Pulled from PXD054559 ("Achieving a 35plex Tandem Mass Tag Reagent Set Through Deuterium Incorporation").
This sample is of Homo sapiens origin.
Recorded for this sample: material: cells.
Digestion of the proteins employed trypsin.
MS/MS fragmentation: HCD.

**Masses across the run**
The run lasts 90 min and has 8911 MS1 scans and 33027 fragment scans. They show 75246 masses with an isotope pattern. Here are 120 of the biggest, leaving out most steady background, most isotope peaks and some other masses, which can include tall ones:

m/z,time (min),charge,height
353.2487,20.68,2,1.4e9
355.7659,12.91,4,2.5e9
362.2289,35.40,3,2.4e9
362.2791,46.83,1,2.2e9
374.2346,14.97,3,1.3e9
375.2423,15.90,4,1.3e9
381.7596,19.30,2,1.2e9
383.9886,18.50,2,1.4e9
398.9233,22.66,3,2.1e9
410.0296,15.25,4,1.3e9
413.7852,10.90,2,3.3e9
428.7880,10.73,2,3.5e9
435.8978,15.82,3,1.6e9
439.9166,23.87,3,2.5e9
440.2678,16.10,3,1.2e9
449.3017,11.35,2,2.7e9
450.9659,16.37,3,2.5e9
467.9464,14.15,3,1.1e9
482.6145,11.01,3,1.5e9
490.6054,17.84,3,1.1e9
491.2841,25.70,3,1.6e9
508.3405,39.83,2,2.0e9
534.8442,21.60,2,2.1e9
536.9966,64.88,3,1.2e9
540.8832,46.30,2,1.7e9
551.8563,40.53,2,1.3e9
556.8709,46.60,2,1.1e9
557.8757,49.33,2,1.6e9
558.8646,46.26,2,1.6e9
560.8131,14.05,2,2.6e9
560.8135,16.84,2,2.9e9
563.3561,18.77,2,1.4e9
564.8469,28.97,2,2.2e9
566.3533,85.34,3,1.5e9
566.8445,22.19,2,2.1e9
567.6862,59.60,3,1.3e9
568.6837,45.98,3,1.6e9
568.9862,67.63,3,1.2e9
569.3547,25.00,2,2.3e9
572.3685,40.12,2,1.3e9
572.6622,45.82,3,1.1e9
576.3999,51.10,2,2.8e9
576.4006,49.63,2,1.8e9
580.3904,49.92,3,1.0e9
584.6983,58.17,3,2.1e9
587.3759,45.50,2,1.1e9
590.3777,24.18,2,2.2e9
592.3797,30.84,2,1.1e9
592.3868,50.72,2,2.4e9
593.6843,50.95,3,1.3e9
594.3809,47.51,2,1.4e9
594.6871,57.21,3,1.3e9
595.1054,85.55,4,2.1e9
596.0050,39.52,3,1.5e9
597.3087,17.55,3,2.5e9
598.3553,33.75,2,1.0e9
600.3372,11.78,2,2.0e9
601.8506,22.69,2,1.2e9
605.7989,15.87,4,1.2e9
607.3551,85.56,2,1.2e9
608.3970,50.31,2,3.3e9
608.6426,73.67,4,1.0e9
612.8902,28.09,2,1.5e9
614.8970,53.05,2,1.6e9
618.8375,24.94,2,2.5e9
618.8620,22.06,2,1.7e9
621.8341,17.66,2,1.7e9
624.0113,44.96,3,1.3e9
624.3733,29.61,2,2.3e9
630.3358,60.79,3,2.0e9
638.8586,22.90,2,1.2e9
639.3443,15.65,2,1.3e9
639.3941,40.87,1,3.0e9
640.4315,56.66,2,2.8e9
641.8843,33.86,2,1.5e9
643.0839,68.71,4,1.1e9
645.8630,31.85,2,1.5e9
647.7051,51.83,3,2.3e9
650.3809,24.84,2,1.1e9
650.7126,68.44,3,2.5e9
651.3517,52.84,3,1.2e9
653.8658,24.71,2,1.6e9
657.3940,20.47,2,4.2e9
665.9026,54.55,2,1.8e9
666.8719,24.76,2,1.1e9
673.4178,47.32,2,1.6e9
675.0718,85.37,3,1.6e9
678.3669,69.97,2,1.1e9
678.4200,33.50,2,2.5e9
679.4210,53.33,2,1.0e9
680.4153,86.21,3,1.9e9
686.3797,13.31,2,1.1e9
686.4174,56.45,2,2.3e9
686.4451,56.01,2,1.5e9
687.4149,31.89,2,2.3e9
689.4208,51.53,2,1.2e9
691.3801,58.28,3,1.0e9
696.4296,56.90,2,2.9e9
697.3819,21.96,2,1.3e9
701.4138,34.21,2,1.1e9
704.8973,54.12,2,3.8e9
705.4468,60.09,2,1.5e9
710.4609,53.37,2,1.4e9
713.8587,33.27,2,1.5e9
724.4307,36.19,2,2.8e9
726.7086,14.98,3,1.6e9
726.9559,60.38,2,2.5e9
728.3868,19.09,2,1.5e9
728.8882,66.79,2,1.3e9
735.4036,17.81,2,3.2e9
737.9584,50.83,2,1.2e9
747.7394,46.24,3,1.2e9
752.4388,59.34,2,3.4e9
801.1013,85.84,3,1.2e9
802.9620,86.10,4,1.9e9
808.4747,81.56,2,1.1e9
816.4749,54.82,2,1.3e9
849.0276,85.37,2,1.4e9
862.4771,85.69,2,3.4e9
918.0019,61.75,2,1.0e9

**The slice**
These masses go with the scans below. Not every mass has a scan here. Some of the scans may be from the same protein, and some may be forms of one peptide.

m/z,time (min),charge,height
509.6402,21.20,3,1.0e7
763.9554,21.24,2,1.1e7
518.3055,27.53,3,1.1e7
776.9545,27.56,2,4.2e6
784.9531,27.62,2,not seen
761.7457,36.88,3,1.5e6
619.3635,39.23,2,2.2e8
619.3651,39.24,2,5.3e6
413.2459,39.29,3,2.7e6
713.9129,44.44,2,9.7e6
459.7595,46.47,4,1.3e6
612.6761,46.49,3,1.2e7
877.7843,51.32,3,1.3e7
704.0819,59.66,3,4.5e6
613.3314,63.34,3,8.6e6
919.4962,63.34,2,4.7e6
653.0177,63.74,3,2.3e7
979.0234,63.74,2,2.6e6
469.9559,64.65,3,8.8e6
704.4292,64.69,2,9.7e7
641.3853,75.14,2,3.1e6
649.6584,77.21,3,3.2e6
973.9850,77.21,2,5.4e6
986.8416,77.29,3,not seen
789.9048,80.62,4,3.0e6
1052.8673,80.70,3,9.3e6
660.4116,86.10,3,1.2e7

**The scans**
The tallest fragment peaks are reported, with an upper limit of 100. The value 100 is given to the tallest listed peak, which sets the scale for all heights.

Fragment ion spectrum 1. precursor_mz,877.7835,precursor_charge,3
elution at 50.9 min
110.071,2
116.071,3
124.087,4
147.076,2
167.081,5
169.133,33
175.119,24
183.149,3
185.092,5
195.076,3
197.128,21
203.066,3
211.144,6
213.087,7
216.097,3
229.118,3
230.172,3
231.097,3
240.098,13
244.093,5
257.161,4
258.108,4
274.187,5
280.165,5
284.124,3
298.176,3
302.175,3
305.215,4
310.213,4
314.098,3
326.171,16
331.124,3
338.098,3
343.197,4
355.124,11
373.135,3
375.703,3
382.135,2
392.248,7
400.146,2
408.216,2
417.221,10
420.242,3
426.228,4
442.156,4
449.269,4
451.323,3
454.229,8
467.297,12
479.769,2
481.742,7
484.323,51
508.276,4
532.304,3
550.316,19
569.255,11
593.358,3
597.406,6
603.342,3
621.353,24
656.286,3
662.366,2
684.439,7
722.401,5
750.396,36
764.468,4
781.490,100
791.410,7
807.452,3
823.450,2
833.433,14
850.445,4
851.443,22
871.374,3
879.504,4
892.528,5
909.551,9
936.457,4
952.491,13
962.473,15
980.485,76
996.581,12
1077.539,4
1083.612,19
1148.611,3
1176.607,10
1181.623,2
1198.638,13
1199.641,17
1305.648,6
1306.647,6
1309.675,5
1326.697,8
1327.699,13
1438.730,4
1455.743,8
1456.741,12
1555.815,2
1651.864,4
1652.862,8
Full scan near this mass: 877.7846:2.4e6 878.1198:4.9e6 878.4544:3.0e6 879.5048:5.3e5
Match: [+304.2071]-SGTAETEPVEQDSSQPSLPLVR
Chance of being right: 99%
Other possibilities: nothing close
Marked peaks:
175.119: y1 +R
274.187: y2 +V
484.323: y4 +PL
597.406: y5 +L
684.439: y6 +S
781.490: y7 +P
909.551: y8 +Q
996.581: y9 +S
1083.612: y10 +S
1198.638: y11 +D
1326.697: y12 +Q
1455.743: y13 +E
1651.864: y15 +PV
392.248: b1 +[+304.2071]-S
449.269: b2 +G
550.316: b3 +T
621.353: b4 +A
750.396: b5 +E
851.443: b6 +T
980.485: b7 +E
1077.539: b8 +P
1176.607: b9 +V
1305.648: b10 +E
257.161: y2-NH3
467.297: y4-NH3
764.468: y7-NH3
892.528: y8-NH3
1181.623: y11-NH3
1309.675: y12-NH3
532.304: b3-H2O
603.342: b4-H2O
833.433: b6-H2O
962.473: b7-H2O
593.358: a4
722.401: a5
823.450: a6
952.491: a7
1148.611: a9
167.081: int(PS-H2O)
169.133: int(PV-CO)
183.149: int(LP-CO)
185.092: int(PS)
197.128: int(PV)
203.066: int(DS)
211.144: int(LP)
213.087: int(ET-H2O)
216.097: int(SQ)
229.118: int(VE)
231.097: int(ET)
240.098: int(EQ-H2O)
244.093: int(QD)
258.108: int(EQ)
280.165: int(PSL-H2O)
298.176: int(PSL)
310.213: int(PLV)
326.171: int(EPV)
331.124: int(QDS)
355.124: int(EQD-H2O)
373.135: int(EQD)
454.229: int(PVEQ)
569.255: int(PVEQD)
656.286: int(PVEQDS)
305.215: cleaved tag
1199.641: y11 isotope
1306.647: b10 isotope
1327.699: y12 isotope
1456.741: y13 isotope

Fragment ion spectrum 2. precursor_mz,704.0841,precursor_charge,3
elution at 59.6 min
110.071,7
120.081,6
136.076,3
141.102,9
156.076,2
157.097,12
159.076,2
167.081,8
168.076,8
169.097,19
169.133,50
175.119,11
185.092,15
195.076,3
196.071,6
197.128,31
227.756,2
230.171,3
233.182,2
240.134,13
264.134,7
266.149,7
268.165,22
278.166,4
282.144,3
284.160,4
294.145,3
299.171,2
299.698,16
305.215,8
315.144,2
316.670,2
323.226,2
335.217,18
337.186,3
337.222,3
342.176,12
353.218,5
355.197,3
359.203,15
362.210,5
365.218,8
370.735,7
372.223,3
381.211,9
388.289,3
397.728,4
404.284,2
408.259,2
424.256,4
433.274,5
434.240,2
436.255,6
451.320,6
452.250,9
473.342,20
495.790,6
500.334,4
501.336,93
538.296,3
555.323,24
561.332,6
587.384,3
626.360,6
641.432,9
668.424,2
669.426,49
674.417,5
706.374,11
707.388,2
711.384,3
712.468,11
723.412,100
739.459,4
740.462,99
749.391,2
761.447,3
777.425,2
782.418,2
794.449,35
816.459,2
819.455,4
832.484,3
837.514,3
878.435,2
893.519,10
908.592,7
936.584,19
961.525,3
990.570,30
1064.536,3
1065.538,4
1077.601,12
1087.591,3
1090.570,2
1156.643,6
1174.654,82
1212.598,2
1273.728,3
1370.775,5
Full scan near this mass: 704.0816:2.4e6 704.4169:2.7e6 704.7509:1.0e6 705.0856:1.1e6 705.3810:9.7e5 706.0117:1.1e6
Match: none found

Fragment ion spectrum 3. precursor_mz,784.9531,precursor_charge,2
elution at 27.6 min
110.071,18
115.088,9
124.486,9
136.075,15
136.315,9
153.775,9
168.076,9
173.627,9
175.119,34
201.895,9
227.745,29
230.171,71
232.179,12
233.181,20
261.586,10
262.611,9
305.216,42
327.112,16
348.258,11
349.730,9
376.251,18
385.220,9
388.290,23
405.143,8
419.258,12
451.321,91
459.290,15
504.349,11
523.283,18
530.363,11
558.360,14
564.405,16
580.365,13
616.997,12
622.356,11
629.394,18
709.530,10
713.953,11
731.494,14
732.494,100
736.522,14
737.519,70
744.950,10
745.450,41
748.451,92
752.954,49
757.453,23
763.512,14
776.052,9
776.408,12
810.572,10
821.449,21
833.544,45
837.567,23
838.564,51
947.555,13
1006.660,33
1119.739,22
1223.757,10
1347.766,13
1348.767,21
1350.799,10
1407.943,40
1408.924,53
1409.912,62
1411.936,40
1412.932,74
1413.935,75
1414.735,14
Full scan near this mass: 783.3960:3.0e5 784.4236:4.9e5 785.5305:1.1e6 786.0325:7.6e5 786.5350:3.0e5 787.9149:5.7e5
Match: [+304.2071]-AM[+15.9949]VAQPAEK[+304.2071]
Chance of being right: 99%
Other possibilities: nothing close
Marked peaks:
451.321: y1 +K[+304.2071]
580.365: y2 +E
748.451: y4 +PA
947.555: y6 +AQ
376.251: b1 +[+304.2071]-A
523.283: b2 +M[+15.9949]
622.356: b3 +V
821.449: b5 +AQ
459.290: b2-CH4SO
558.360: b3-CH4SO
629.394: b4-CH4SO
757.453: b5-CH4SO
348.258: a1
752.954: precursor-CH4SO++
305.216: cleaved tag

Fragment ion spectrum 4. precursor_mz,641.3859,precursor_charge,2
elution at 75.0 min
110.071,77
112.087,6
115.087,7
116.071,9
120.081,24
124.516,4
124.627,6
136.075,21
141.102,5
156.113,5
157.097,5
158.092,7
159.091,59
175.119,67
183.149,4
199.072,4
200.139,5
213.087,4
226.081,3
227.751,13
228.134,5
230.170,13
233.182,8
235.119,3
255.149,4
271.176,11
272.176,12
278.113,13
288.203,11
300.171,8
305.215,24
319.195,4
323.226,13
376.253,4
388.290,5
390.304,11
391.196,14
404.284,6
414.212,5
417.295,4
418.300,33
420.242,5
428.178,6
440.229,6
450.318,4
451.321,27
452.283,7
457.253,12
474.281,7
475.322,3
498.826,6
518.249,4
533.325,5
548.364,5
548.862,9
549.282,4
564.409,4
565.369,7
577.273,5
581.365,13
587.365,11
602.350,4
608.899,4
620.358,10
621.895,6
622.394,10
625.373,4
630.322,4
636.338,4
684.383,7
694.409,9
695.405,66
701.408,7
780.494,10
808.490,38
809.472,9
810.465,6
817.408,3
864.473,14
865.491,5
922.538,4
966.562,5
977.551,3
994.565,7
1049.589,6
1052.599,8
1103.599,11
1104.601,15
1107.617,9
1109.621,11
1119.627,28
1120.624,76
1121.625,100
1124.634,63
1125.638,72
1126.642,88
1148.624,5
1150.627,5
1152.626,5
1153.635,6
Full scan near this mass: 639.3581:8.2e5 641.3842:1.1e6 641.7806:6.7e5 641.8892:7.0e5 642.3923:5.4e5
Match: [+304.2071]-LYNIWIR
Chance of being right: 99%
Other possibilities: nothing close
Marked peaks:
175.119: y1 +R
288.203: y2 +I
474.281: y3 +W
587.365: y4 +I
701.408: y5 +N
864.473: y6 +Y
418.300: b1 +[+304.2071]-L
581.365: b2 +Y
695.405: b3 +N
808.490: b4 +I
994.565: b5 +W
158.092: y1-NH3
271.176: y2-NH3
457.253: y3-NH3
684.383: y5-NH3
977.551: b5-NH3
390.304: a1
780.494: a4
391.196: int(YNI)
414.212: int(NIW)
577.273: int(YNIW)
112.087: imm(R-NH3)
136.075: imm(Y)
159.091: imm(W)
305.215: cleaved tag

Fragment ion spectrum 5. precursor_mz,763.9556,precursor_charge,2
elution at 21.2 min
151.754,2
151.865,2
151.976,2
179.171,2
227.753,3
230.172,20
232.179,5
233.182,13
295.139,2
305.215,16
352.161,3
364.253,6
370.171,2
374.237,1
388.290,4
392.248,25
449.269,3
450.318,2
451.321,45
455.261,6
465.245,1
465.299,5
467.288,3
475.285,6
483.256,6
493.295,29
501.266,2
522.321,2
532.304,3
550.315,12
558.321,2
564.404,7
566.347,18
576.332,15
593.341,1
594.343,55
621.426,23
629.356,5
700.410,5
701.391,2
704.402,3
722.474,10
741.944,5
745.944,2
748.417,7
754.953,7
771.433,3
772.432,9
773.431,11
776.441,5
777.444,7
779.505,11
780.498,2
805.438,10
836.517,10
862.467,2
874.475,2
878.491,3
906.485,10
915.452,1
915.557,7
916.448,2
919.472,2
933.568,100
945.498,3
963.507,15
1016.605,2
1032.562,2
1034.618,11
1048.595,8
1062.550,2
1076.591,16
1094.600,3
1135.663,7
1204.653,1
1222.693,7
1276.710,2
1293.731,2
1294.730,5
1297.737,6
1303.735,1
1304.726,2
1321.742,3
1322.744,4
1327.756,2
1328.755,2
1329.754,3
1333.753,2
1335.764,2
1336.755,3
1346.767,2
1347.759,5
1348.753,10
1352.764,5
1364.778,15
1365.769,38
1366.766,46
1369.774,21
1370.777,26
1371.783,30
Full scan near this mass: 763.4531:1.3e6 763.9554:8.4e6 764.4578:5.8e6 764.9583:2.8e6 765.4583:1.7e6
Match: [+304.2071]-STTPGGTGIK[+304.2071]
Chance of being right: 99%
Other possibilities: nothing close
Marked peaks:
451.321: y1 +K[+304.2071]
564.404: y2 +I
621.426: y3 +G
722.474: y4 +T
836.517: y6 +GG
933.568: y7 +P
467.288: y7++
1034.618: y8 +T
1135.663: y9 +T
392.248: b1 +[+304.2071]-S
493.295: b2 +T
594.343: b3 +T
748.417: b5 +PG
805.438: b6 +G
906.485: b7 +T
963.507: b8 +G
1076.591: b9 +I
915.557: y7-H2O
1016.605: y8-H2O
475.285: b2-H2O
576.332: b3-H2O
945.498: b8-H2O
364.253: a1
465.299: a2
566.347: a3
777.444: a6
878.491: a7
1048.595: a9
754.953: precursor-H2O++
370.171: int(PGGTG)
483.256: int(PGGTGI)
305.215: cleaved tag

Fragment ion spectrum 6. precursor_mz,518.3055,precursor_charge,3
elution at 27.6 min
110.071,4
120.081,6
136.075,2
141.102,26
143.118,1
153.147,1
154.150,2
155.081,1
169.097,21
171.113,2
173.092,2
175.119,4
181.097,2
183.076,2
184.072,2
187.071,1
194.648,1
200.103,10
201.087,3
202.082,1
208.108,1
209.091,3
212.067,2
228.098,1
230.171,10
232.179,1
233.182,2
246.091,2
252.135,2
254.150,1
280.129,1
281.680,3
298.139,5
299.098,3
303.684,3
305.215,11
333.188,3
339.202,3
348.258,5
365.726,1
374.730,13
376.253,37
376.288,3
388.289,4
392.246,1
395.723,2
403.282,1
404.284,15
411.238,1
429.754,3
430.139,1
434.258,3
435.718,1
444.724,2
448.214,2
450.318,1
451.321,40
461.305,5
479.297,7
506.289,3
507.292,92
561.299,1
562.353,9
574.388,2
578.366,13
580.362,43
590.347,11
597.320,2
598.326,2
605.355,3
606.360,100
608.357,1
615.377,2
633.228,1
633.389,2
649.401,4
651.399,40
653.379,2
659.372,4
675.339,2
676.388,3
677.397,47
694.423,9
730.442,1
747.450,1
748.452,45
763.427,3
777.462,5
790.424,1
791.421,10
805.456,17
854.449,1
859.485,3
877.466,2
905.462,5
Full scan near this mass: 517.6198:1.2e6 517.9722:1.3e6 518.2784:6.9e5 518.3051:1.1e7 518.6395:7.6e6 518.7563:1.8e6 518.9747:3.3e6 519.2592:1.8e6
Relative to scan 3, the neutral mass is about 16.00 Da lighter. Shared peaks include scan 3's b1, y1, y2 and y4. Shifted by that mass: that scan's b2 to 507.292, b3 to 606.360, b5 to 805.456.
Match: [+304.2071]-AMVAQPAEK[+304.2071]
Chance of being right: 99%
Other possibilities: nothing close
Marked peaks:
451.321: y1 +K[+304.2071]
580.362: y2 +E
651.399: y3 +A
748.452: y4 +P
374.730: y4++
376.253: b1 +[+304.2071]-A
507.292: b2 +M
606.360: b3 +V
677.397: b4 +A
805.456: b5 +Q
562.353: y2-H2O
281.680: y2-H2O++
633.389: y3-H2O
730.442: y4-H2O
365.726: y4-H2O++
859.485: y5-NH3
429.754: y5-H2O++
348.258: a1
479.297: a2
578.366: a3
649.401: a4
777.462: a5
141.102: int(PA-CO)
143.118: int(VA-CO)
169.097: int(PA)
171.113: int(VA)
173.092: int(AE-CO)
183.076: int(AE-H2O)
200.103: int(AQ)
201.087: int(AE)
280.129: int(PAE-H2O)
298.139: int(PAE)
305.215: cleaved tag

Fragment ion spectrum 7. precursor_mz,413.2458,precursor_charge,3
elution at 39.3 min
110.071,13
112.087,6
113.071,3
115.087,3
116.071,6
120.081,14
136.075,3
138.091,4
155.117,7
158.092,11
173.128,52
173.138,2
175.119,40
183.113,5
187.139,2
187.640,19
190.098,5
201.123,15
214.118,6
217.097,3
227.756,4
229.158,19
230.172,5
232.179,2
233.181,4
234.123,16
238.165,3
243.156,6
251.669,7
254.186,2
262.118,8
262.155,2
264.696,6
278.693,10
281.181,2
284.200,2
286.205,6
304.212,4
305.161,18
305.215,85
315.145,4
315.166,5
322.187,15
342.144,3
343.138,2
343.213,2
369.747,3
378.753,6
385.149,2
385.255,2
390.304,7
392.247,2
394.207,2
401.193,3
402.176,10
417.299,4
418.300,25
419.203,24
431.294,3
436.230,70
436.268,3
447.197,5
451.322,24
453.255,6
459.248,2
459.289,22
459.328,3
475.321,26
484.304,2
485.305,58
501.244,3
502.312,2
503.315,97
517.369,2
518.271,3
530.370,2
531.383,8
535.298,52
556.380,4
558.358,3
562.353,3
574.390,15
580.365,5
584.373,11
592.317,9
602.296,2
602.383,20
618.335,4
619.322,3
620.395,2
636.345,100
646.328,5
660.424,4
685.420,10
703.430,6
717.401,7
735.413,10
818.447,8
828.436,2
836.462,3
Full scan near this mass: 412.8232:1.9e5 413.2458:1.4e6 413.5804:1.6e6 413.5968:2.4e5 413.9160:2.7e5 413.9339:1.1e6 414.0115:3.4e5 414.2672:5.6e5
Match: [+304.2071]-PTVTVNFR
Chance of being right: 99%
Other possibilities: nothing close
Marked peaks:
175.119: y1 +R
322.187: y2 +F
436.230: y3 +N
535.298: y4 +V
636.345: y5 +T
735.413: y6 +V
836.462: y7 +T
503.315: b2 +[+304.2071]-PT
602.383: b3 +V
703.430: b4 +T
158.092: y1-NH3
305.161: y2-NH3
419.203: y3-NH3
518.271: y4-NH3
618.335: y5-H2O
619.322: y5-NH3
717.401: y6-H2O
818.447: y7-H2O
485.305: b2-H2O
584.373: b3-H2O
685.420: b4-H2O
475.321: a2
574.390: a3
173.128: int(TV-CO)
183.113: int(TV-H2O)
201.123: int(TV)
214.118: int(VN)
234.123: int(NF-CO)
262.118: int(NF)
315.166: int(TVN)
112.087: imm(R-NH3)
120.081: imm(F)
305.215: cleaved tag

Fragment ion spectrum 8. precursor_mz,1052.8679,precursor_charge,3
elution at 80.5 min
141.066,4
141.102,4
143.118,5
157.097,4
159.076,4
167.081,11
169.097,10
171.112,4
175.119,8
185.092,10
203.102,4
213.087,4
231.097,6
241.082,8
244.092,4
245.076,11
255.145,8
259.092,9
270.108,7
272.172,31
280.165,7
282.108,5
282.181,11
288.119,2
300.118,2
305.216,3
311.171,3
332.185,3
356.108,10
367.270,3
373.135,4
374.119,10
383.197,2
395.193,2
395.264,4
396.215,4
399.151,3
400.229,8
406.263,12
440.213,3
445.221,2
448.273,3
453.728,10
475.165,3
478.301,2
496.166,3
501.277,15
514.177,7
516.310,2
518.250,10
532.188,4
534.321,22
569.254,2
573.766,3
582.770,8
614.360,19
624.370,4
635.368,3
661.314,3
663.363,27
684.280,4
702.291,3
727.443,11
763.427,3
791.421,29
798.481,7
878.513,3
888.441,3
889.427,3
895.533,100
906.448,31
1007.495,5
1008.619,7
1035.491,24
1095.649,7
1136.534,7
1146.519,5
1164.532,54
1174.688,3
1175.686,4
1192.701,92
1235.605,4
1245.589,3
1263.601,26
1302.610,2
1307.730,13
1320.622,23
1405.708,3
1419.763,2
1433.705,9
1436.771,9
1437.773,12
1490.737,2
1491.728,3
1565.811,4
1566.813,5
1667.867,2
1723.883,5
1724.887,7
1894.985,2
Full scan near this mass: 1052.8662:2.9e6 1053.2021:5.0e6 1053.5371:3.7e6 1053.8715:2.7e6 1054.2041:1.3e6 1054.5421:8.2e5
Match: [+304.2071]-TQEQDEEVGLGTEEDPSLPALLTQPR
Chance of being right: 99%
Other possibilities: nothing close
Marked peaks:
175.119: y1 +R
272.172: y2 +P
400.229: y3 +Q
501.277: y4 +T
614.360: y5 +L
727.443: y6 +L
798.481: y7 +A
895.533: y8 +P
448.273: y8++
1008.619: y9 +L
1095.649: y10 +S
1192.701: y11 +P
1307.730: y12 +D
1436.771: y13 +E
1565.811: y14 +E
1723.883: y16 +GT
406.263: b1 +[+304.2071]-T
534.321: b2 +Q
663.363: b3 +E
791.421: b4 +Q
906.448: b5 +D
1035.491: b6 +E
1164.532: b7 +E
1263.601: b8 +V
1320.622: b9 +G
1433.705: b10 +L
1490.737: b11 +G
255.145: y2-NH3
878.513: y8-NH3
1174.688: y11-H2O
1175.686: y11-NH3
516.310: b2-H2O
888.441: b5-H2O
889.427: b5-NH3
1146.519: b7-H2O
1245.589: b8-H2O
1302.610: b9-H2O
635.368: a3
763.427: a4
1007.495: a6
1136.534: a7
1235.605: a8
1405.708: a10
141.066: int(GT-H2O)
141.102: int(PA-CO)
143.118: int(GL-CO)
157.097: int(VG)
159.076: int(GT)
167.081: int(PS-H2O)
169.097: int(PA)
171.112: int(GL)
185.092: int(PS)
203.102: int(TE-CO)
213.087: int(DP)
231.097: int(TE)
241.082: int(EE-H2O)
244.092: int(QD)
245.076: int(DE)
259.092: int(EE)
270.108: int(GTE-H2O)
282.108: int(DPS-H2O)
282.181: int(LPA)
288.119: int(GTE)
300.118: int(DPS)
356.108: int(DEE-H2O)
373.135: int(EQD)
374.119: int(DEE)
395.264: int(LPAL)
475.165: int(TEED)
624.370: int(PALLTQ)
305.216: cleaved tag
1437.773: y13 isotope
1491.728: b11 isotope
1566.813: y14 isotope
1724.887: y16 isotope

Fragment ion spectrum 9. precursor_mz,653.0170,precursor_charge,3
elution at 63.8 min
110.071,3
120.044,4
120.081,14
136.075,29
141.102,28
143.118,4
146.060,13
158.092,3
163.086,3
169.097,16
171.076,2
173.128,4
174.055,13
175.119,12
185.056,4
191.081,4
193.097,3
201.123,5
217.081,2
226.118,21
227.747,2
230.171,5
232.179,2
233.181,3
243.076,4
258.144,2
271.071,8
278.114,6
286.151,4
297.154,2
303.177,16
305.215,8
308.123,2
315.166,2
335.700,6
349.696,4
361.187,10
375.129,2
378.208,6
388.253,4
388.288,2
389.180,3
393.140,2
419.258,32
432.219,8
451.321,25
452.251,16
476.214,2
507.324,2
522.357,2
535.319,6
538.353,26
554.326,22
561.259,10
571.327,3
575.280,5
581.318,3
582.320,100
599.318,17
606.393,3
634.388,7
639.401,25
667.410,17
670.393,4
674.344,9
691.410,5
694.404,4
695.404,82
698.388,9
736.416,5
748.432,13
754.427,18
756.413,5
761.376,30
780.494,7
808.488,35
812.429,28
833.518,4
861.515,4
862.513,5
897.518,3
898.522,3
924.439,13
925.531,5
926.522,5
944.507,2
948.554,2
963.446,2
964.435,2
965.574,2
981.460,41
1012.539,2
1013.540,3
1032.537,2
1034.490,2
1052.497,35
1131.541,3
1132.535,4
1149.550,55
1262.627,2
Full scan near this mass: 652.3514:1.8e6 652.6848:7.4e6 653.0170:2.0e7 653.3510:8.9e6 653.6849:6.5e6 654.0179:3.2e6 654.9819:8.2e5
Match: [+304.2071]-NYLLPAGYSLEEQR
Chance of being right: 99%
Other possibilities: nothing close
Marked peaks:
175.119: y1 +R
303.177: y2 +Q
432.219: y3 +E
561.259: y4 +E
674.344: y5 +L
761.376: y6 +S
924.439: y7 +Y
981.460: y8 +G
1052.497: y9 +A
1149.550: y10 +P
575.280: y10++
1262.627: y11 +L
419.258: b1 +[+304.2071]-N
582.320: b2 +Y
695.404: b3 +L
808.488: b4 +L
158.092: y1-NH3
286.151: y2-NH3
963.446: y8-H2O
964.435: y8-NH3
1034.490: y9-H2O
1131.541: y10-H2O
554.326: a2
667.410: a3
780.494: a4
141.102: int(PA-CO)
169.097: int(PA)
173.128: int(SL-CO)
201.123: int(SL)
226.118: int(PAG)
308.123: int(GYS)
389.180: int(PAGY)
476.214: int(PAGYS)
136.075: imm(Y)
305.215: cleaved tag

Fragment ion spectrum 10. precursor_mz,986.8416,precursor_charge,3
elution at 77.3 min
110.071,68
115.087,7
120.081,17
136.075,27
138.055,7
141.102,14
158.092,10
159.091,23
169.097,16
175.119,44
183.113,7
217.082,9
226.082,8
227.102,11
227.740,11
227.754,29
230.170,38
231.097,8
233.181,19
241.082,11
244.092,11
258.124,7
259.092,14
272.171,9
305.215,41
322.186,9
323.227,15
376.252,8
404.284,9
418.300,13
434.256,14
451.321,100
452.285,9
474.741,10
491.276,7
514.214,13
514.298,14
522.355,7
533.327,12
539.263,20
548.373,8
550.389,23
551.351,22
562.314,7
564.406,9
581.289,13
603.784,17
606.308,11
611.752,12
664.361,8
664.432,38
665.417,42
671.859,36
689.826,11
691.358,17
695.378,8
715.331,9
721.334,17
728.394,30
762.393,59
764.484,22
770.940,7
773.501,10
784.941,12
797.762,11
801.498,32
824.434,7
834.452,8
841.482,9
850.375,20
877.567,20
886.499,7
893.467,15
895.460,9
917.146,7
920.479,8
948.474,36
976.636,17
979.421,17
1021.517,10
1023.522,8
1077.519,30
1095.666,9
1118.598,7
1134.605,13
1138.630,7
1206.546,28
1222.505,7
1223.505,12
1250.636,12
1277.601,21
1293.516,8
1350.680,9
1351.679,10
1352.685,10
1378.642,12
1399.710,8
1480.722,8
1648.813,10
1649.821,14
Match: [+304.2071]-EQEAWEEATSEDSSVVIVDVK[+304.2071]
Chance of being right: 99%
Other possibilities: nothing close
Marked peaks:
451.321: y1 +K[+304.2071]
550.389: y2 +V
665.417: y3 +D
764.484: y4 +V
877.567: y5 +I
976.636: y6 +V
434.256: b1 +[+304.2071]-E
562.314: b2 +Q
691.358: b3 +E
762.393: b4 +A
948.474: b5 +W
1077.519: b6 +E
1206.546: b7 +E
1277.601: b8 +A
1378.642: b9 +T
920.479: a5
159.091: imm(W)
305.215: cleaved tag

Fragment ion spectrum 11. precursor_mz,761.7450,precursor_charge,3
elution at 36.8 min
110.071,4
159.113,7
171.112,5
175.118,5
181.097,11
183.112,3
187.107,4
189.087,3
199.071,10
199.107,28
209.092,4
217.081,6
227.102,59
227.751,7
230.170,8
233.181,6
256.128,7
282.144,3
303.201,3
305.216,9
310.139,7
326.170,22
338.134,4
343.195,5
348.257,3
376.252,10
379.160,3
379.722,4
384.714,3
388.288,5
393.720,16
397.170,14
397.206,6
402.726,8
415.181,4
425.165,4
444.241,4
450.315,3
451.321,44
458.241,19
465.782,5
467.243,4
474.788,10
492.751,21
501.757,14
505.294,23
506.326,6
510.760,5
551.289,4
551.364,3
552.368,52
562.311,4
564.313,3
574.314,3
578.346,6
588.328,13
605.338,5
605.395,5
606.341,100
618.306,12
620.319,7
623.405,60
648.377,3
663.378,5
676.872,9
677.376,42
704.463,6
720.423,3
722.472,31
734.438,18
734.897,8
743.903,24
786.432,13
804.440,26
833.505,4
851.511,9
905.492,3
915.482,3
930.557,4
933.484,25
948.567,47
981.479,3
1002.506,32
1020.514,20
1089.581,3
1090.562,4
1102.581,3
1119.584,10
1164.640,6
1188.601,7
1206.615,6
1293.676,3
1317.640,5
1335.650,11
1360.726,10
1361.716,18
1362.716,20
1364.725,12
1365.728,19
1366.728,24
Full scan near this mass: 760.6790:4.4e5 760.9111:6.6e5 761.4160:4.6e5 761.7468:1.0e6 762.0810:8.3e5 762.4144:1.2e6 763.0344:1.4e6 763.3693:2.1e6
Match: [+304.2071]-AETPTESVSEPEVATK[+304.2071]
Chance of being right: 99%
Other possibilities: nothing close
Marked peaks:
451.321: y1 +K[+304.2071]
552.368: y2 +T
623.405: y3 +A
722.472: y4 +V
851.511: y5 +E
948.567: y6 +P
474.788: y6++
1164.640: y8 +SE
376.252: b1 +[+304.2071]-A
505.294: b2 +E
606.341: b3 +T
804.440: b5 +PT
933.484: b6 +E
1020.514: b7 +S
1119.584: b8 +V
1206.615: b9 +S
1335.650: b10 +E
605.395: y3-H2O
303.201: y3-H2O++
704.463: y4-H2O
833.505: y5-H2O
930.557: y6-H2O
465.782: y6-H2O++
574.314: y8-NH3++
588.328: b3-H2O
786.432: b5-H2O
915.482: b6-H2O
1002.506: b7-H2O
1188.601: b9-H2O
1317.640: b10-H2O
348.257: a1
578.346: a3
905.492: a6
159.113: int(SV-CO)
171.112: int(VA)
181.097: int(TP-H2O)
187.107: int(SV)
189.087: int(ES-CO)
199.071: int(ES-H2O)
199.107: int(TP)
209.092: int(EP-H2O)
217.081: int(ES)
227.102: int(EP)
326.170: int(PEV)
397.206: int(PEVA)
415.181: int(PTES)
305.216: cleaved tag

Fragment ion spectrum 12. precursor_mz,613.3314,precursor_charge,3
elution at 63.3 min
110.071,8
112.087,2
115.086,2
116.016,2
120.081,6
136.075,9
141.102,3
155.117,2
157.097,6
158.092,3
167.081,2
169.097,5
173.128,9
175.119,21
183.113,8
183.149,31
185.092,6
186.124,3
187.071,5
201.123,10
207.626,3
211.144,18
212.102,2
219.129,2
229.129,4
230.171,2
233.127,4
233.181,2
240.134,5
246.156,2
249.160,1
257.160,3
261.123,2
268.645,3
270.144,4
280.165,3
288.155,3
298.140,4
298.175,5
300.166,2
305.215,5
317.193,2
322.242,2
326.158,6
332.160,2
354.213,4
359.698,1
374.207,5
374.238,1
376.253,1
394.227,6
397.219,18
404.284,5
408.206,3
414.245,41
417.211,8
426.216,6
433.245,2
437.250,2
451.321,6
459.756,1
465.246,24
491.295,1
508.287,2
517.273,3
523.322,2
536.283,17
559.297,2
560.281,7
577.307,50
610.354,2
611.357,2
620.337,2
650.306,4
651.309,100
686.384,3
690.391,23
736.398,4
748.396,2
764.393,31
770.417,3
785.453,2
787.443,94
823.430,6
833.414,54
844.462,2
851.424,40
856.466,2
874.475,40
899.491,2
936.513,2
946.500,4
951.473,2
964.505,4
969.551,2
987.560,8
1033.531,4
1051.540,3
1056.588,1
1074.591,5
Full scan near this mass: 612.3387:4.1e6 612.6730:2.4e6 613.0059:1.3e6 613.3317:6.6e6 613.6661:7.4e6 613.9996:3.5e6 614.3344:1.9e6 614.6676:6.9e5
Match: [+304.2071]-C[+57.0215]ADLSLSPIYPAAR
Chance of being right: 99%
Other possibilities: nothing close
Marked peaks:
175.119: y1 +R
246.156: y2 +A
317.193: y3 +A
414.245: y4 +P
207.626: y4++
577.307: y5 +Y
690.391: y6 +I
787.443: y7 +P
394.227: y7++
874.475: y8 +S
987.560: y9 +L
1074.591: y10 +S
465.246: b1 +[+304.2071]-C[+57.0215]
536.283: b2 +A
651.309: b3 +D
764.393: b4 +L
851.424: b5 +S
964.505: b6 +L
1051.540: b7 +S
158.092: y1-NH3
229.129: y2-NH3
300.166: y3-NH3
397.219: y4-NH3
560.281: y5-NH3
770.417: y7-NH3
856.466: y8-H2O
969.551: y9-H2O
1056.588: y10-H2O
833.414: b5-H2O
946.500: b6-H2O
1033.531: b7-H2O
437.250: a1
508.287: a2
736.398: a4
823.430: a5
936.513: a6
141.102: int(PA-CO)
157.097: int(SP-CO)
167.081: int(SP-H2O)
169.097: int(PA)
173.128: int(LS-CO)
183.113: int(LS-H2O)
183.149: int(PI-CO)
185.092: int(SP)
187.071: int(AD)
201.123: int(LS)
211.144: int(PI)
233.127: int(YP-CO)
240.134: int(PAA)
261.123: int(YP)
270.144: int(SLS-H2O)
280.165: int(LSP-H2O)
288.155: int(SLS)
298.175: int(LSP)
332.160: int(YPA)
374.207: int(PIY)
112.087: imm(R-NH3)
136.075: imm(Y)
305.215: cleaved tag

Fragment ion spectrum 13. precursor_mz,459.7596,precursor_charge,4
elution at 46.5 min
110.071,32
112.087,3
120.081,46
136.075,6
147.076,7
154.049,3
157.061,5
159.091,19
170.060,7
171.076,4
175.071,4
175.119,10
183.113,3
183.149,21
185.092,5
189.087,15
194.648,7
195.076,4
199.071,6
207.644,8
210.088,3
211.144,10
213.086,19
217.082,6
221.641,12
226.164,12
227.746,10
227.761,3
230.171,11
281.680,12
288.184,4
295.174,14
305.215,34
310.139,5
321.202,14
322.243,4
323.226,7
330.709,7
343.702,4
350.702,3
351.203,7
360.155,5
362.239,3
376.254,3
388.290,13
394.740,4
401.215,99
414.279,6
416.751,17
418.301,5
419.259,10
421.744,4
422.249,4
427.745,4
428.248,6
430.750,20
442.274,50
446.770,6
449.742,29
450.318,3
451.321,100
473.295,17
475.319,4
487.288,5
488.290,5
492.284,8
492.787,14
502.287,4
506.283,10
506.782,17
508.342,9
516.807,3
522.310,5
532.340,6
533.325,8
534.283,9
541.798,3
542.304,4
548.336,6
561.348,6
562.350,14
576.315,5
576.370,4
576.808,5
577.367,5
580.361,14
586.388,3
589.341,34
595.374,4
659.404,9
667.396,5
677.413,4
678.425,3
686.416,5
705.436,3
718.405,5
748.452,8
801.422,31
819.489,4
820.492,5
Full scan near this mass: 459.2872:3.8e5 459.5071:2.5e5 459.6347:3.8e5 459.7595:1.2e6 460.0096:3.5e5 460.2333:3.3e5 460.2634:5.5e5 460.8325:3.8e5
Match: [+304.2071]-HFPDPLASSEK[+304.2071]
Chance of being right: 99%
Other possibilities: nothing close
Marked peaks:
451.321: y1 +K[+304.2071]
226.164: y1++
580.361: y2 +E
667.396: y3 +S
442.274: b1 +[+304.2071]-H
221.641: b1++
589.341: b2 +F
295.174: b2++
343.702: b3++ +P
801.422: b4 +D
401.215: b4++
449.742: b5++ +P
506.283: b6++ +L
541.798: b7++ +A
562.350: y2-H2O
281.680: y2-H2O++
576.315: b8-H2O++
414.279: a1
561.348: a2
147.076: int(SS-CO)
157.061: int(SS-H2O)
175.071: int(SS)
183.149: int(PL-CO)
185.092: int(PD-CO)
189.087: int(SE-CO)
199.071: int(SE-H2O)
211.144: int(PL)
213.086: int(PD)
217.082: int(SE)
310.139: int(PDP)
360.155: int(FPD)
110.071: imm(H)
120.081: imm(F)
305.215: cleaved tag
542.304: b7++ isotope

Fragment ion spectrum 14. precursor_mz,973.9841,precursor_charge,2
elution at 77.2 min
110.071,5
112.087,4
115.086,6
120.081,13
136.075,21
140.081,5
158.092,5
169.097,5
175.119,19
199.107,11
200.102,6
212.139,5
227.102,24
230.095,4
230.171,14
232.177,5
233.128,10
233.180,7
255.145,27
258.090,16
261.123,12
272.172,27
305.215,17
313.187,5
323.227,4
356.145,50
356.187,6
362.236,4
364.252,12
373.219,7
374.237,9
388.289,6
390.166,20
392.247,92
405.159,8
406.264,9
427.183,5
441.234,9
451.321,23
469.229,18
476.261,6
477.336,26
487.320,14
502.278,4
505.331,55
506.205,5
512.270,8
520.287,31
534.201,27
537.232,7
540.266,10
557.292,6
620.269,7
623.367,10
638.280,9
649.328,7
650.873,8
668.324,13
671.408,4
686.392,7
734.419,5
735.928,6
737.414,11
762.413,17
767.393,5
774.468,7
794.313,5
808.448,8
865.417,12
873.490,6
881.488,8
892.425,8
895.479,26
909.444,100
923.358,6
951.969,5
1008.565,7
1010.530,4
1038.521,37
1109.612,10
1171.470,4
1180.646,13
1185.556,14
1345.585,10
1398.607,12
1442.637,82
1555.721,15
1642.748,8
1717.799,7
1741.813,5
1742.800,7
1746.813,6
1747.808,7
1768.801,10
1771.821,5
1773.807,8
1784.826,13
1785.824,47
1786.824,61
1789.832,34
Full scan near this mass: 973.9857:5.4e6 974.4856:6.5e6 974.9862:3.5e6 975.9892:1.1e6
Match: [+304.2071]-SLPC[+57.0215]FEPYEFTPR
Chance of being right: 99%
Other possibilities: nothing close
Marked peaks:
175.119: y1 +R
272.172: y2 +P
373.219: y3 +T
520.287: y4 +F
649.328: y5 +E
909.444: y7 +PY
1185.556: y9 +FE
1345.585: y10 +C[+57.0215]
1442.637: y11 +P
1555.721: y12 +L
392.247: b1 +[+304.2071]-S
505.331: b2 +L
762.413: b4 +PC[+57.0215]
1038.521: b6 +FE
158.092: y1-NH3
255.145: y2-NH3
502.278: y4-H2O
892.425: y7-NH3
487.320: b2-H2O
364.252: a1
477.336: a2
734.419: a4
1010.530: a6
199.107: int(TP)
227.102: int(EP)
230.095: int(PC[+57.0215]-CO)
233.128: int(PY-CO)
258.090: int(PC[+57.0215])
261.123: int(PY)
390.166: int(EPY)
405.159: int(PC[+57.0215]F)
534.201: int(PC[+57.0215]FE)
537.232: int(FEPY)
638.280: int(PYEFT)
794.313: int(PC[+57.0215]FEPY)
112.087: imm(R-NH3)
120.081: imm(F)
136.075: imm(Y)
305.215: cleaved tag

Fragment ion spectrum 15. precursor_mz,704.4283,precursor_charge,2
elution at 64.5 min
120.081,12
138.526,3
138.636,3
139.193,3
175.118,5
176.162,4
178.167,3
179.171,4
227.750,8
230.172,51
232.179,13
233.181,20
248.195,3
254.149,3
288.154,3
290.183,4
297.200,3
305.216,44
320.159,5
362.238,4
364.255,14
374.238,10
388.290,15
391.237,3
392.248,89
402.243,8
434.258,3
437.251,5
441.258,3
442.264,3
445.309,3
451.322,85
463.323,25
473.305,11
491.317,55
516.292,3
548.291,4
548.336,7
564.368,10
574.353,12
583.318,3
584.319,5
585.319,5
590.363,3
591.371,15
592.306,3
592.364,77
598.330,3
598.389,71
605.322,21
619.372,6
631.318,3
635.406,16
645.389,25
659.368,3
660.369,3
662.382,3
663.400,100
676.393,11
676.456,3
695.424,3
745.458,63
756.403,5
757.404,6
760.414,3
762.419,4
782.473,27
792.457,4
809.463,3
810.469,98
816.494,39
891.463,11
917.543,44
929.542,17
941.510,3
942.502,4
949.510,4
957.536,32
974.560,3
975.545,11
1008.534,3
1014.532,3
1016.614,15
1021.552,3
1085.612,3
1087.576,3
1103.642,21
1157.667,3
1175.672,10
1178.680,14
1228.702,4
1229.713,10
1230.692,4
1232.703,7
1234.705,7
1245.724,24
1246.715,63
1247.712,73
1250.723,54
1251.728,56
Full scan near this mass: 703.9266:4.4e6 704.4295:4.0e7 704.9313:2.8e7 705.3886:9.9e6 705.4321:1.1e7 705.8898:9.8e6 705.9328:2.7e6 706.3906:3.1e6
Match: [+304.2071]-SVTAFFK[+304.2071]
Chance of being right: 99%
Other possibilities: nothing close
Marked peaks:
451.322: y1 +K[+304.2071]
598.389: y2 +F
745.458: y3 +F
816.494: y4 +A
917.543: y5 +T
1016.614: y6 +V
392.248: b1 +[+304.2071]-S
491.317: b2 +V
592.364: b3 +T
663.400: b4 +A
810.469: b5 +F
957.536: b6 +F
473.305: b2-H2O
574.353: b3-H2O
645.389: b4-H2O
792.457: b5-H2O
364.255: a1
463.323: a2
564.368: a3
635.406: a4
782.473: a5
929.542: a6
695.424: precursor-H2O++
320.159: int(TAF)
120.081: imm(F)
305.216: cleaved tag

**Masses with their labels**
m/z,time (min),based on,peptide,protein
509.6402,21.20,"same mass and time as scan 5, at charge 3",[+304.2071]-STTPGGTGIK[+304.2071],ANLN
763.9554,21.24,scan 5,[+304.2071]-STTPGGTGIK[+304.2071],ANLN
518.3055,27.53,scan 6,[+304.2071]-AMVAQPAEK[+304.2071],NIBAN1
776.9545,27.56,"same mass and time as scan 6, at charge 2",[+304.2071]-AMVAQPAEK[+304.2071],NIBAN1
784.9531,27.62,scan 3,[+304.2071]-AM[+15.9949]VAQPAEK[+304.2071],NIBAN1
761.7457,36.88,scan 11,[+304.2071]-AETPTESVSEPEVATK[+304.2071],LIG1
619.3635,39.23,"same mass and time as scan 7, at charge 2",[+304.2071]-PTVTVNFR,EIF4G1
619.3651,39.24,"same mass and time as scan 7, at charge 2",[+304.2071]-PTVTVNFR,EIF4G1
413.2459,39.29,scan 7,[+304.2071]-PTVTVNFR,EIF4G1
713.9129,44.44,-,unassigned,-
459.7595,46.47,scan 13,[+304.2071]-HFPDPLASSEK[+304.2071],NIBAN1
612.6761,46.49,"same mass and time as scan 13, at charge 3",[+304.2071]-HFPDPLASSEK[+304.2071],NIBAN1
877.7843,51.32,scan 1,[+304.2071]-SGTAETEPVEQDSSQPSLPLVR,TP53BP1
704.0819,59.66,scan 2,unassigned,-
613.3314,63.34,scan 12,[+304.2071]-C[+57.0215]ADLSLSPIYPAAR,LIG1
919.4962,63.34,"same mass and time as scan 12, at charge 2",[+304.2071]-C[+57.0215]ADLSLSPIYPAAR,LIG1
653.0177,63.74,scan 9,[+304.2071]-NYLLPAGYSLEEQR,TP53BP1
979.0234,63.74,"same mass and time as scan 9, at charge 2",[+304.2071]-NYLLPAGYSLEEQR,TP53BP1
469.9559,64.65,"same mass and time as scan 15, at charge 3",[+304.2071]-SVTAFFK[+304.2071],EIF4G1
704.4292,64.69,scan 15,[+304.2071]-SVTAFFK[+304.2071],EIF4G1
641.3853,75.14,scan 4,[+304.2071]-LYNIWIR,POLR1A
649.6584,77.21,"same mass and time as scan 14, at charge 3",[+304.2071]-SLPC[+57.0215]FEPYEFTPR,POLR1A
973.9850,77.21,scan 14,[+304.2071]-SLPC[+57.0215]FEPYEFTPR,POLR1A
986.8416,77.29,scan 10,[+304.2071]-EQEAWEEATSEDSSVVIVDVK[+304.2071],TP53BP1
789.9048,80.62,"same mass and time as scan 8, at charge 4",[+304.2071]-TQEQDEEVGLGTEEDPSLPALLTQPR,POLR1A
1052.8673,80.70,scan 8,[+304.2071]-TQEQDEEVGLGTEEDPSLPALLTQPR,POLR1A
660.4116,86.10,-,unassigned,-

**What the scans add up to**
- Scans 1, 9 and 10: 3 peptides of TP53-binding protein 1 (TP53BP1, Q12888). These scans cover residues 742-762, 818-839 and 1845-1858 of its 1972 residues.
- Scans 3, 6 and 13: 2 peptides of Protein Niban 1 (NIBAN1, Q9BZQ8). These scans cover residues 139-149 and 329-337 of its 928 residues.
- Scans 4, 8 and 14: 3 peptides of DNA-directed RNA polymerase I subunit RPA1 (POLR1A, O95602). These scans cover residues 387-393, 934-946 and 1459-1484 of its 1720 residues.
- Scans 7 and 15: 2 peptides of Eukaryotic translation initiation factor 4 gamma 1 (EIF4G1, Q04637). These scans cover residues 833-840 and 1581-1587 of its 1599 residues.
- Scans 11 and 12: 2 peptides of DNA ligase 1 (LIG1, P18858). These scans cover residues 193-208 and 846-859 of its 919 residues.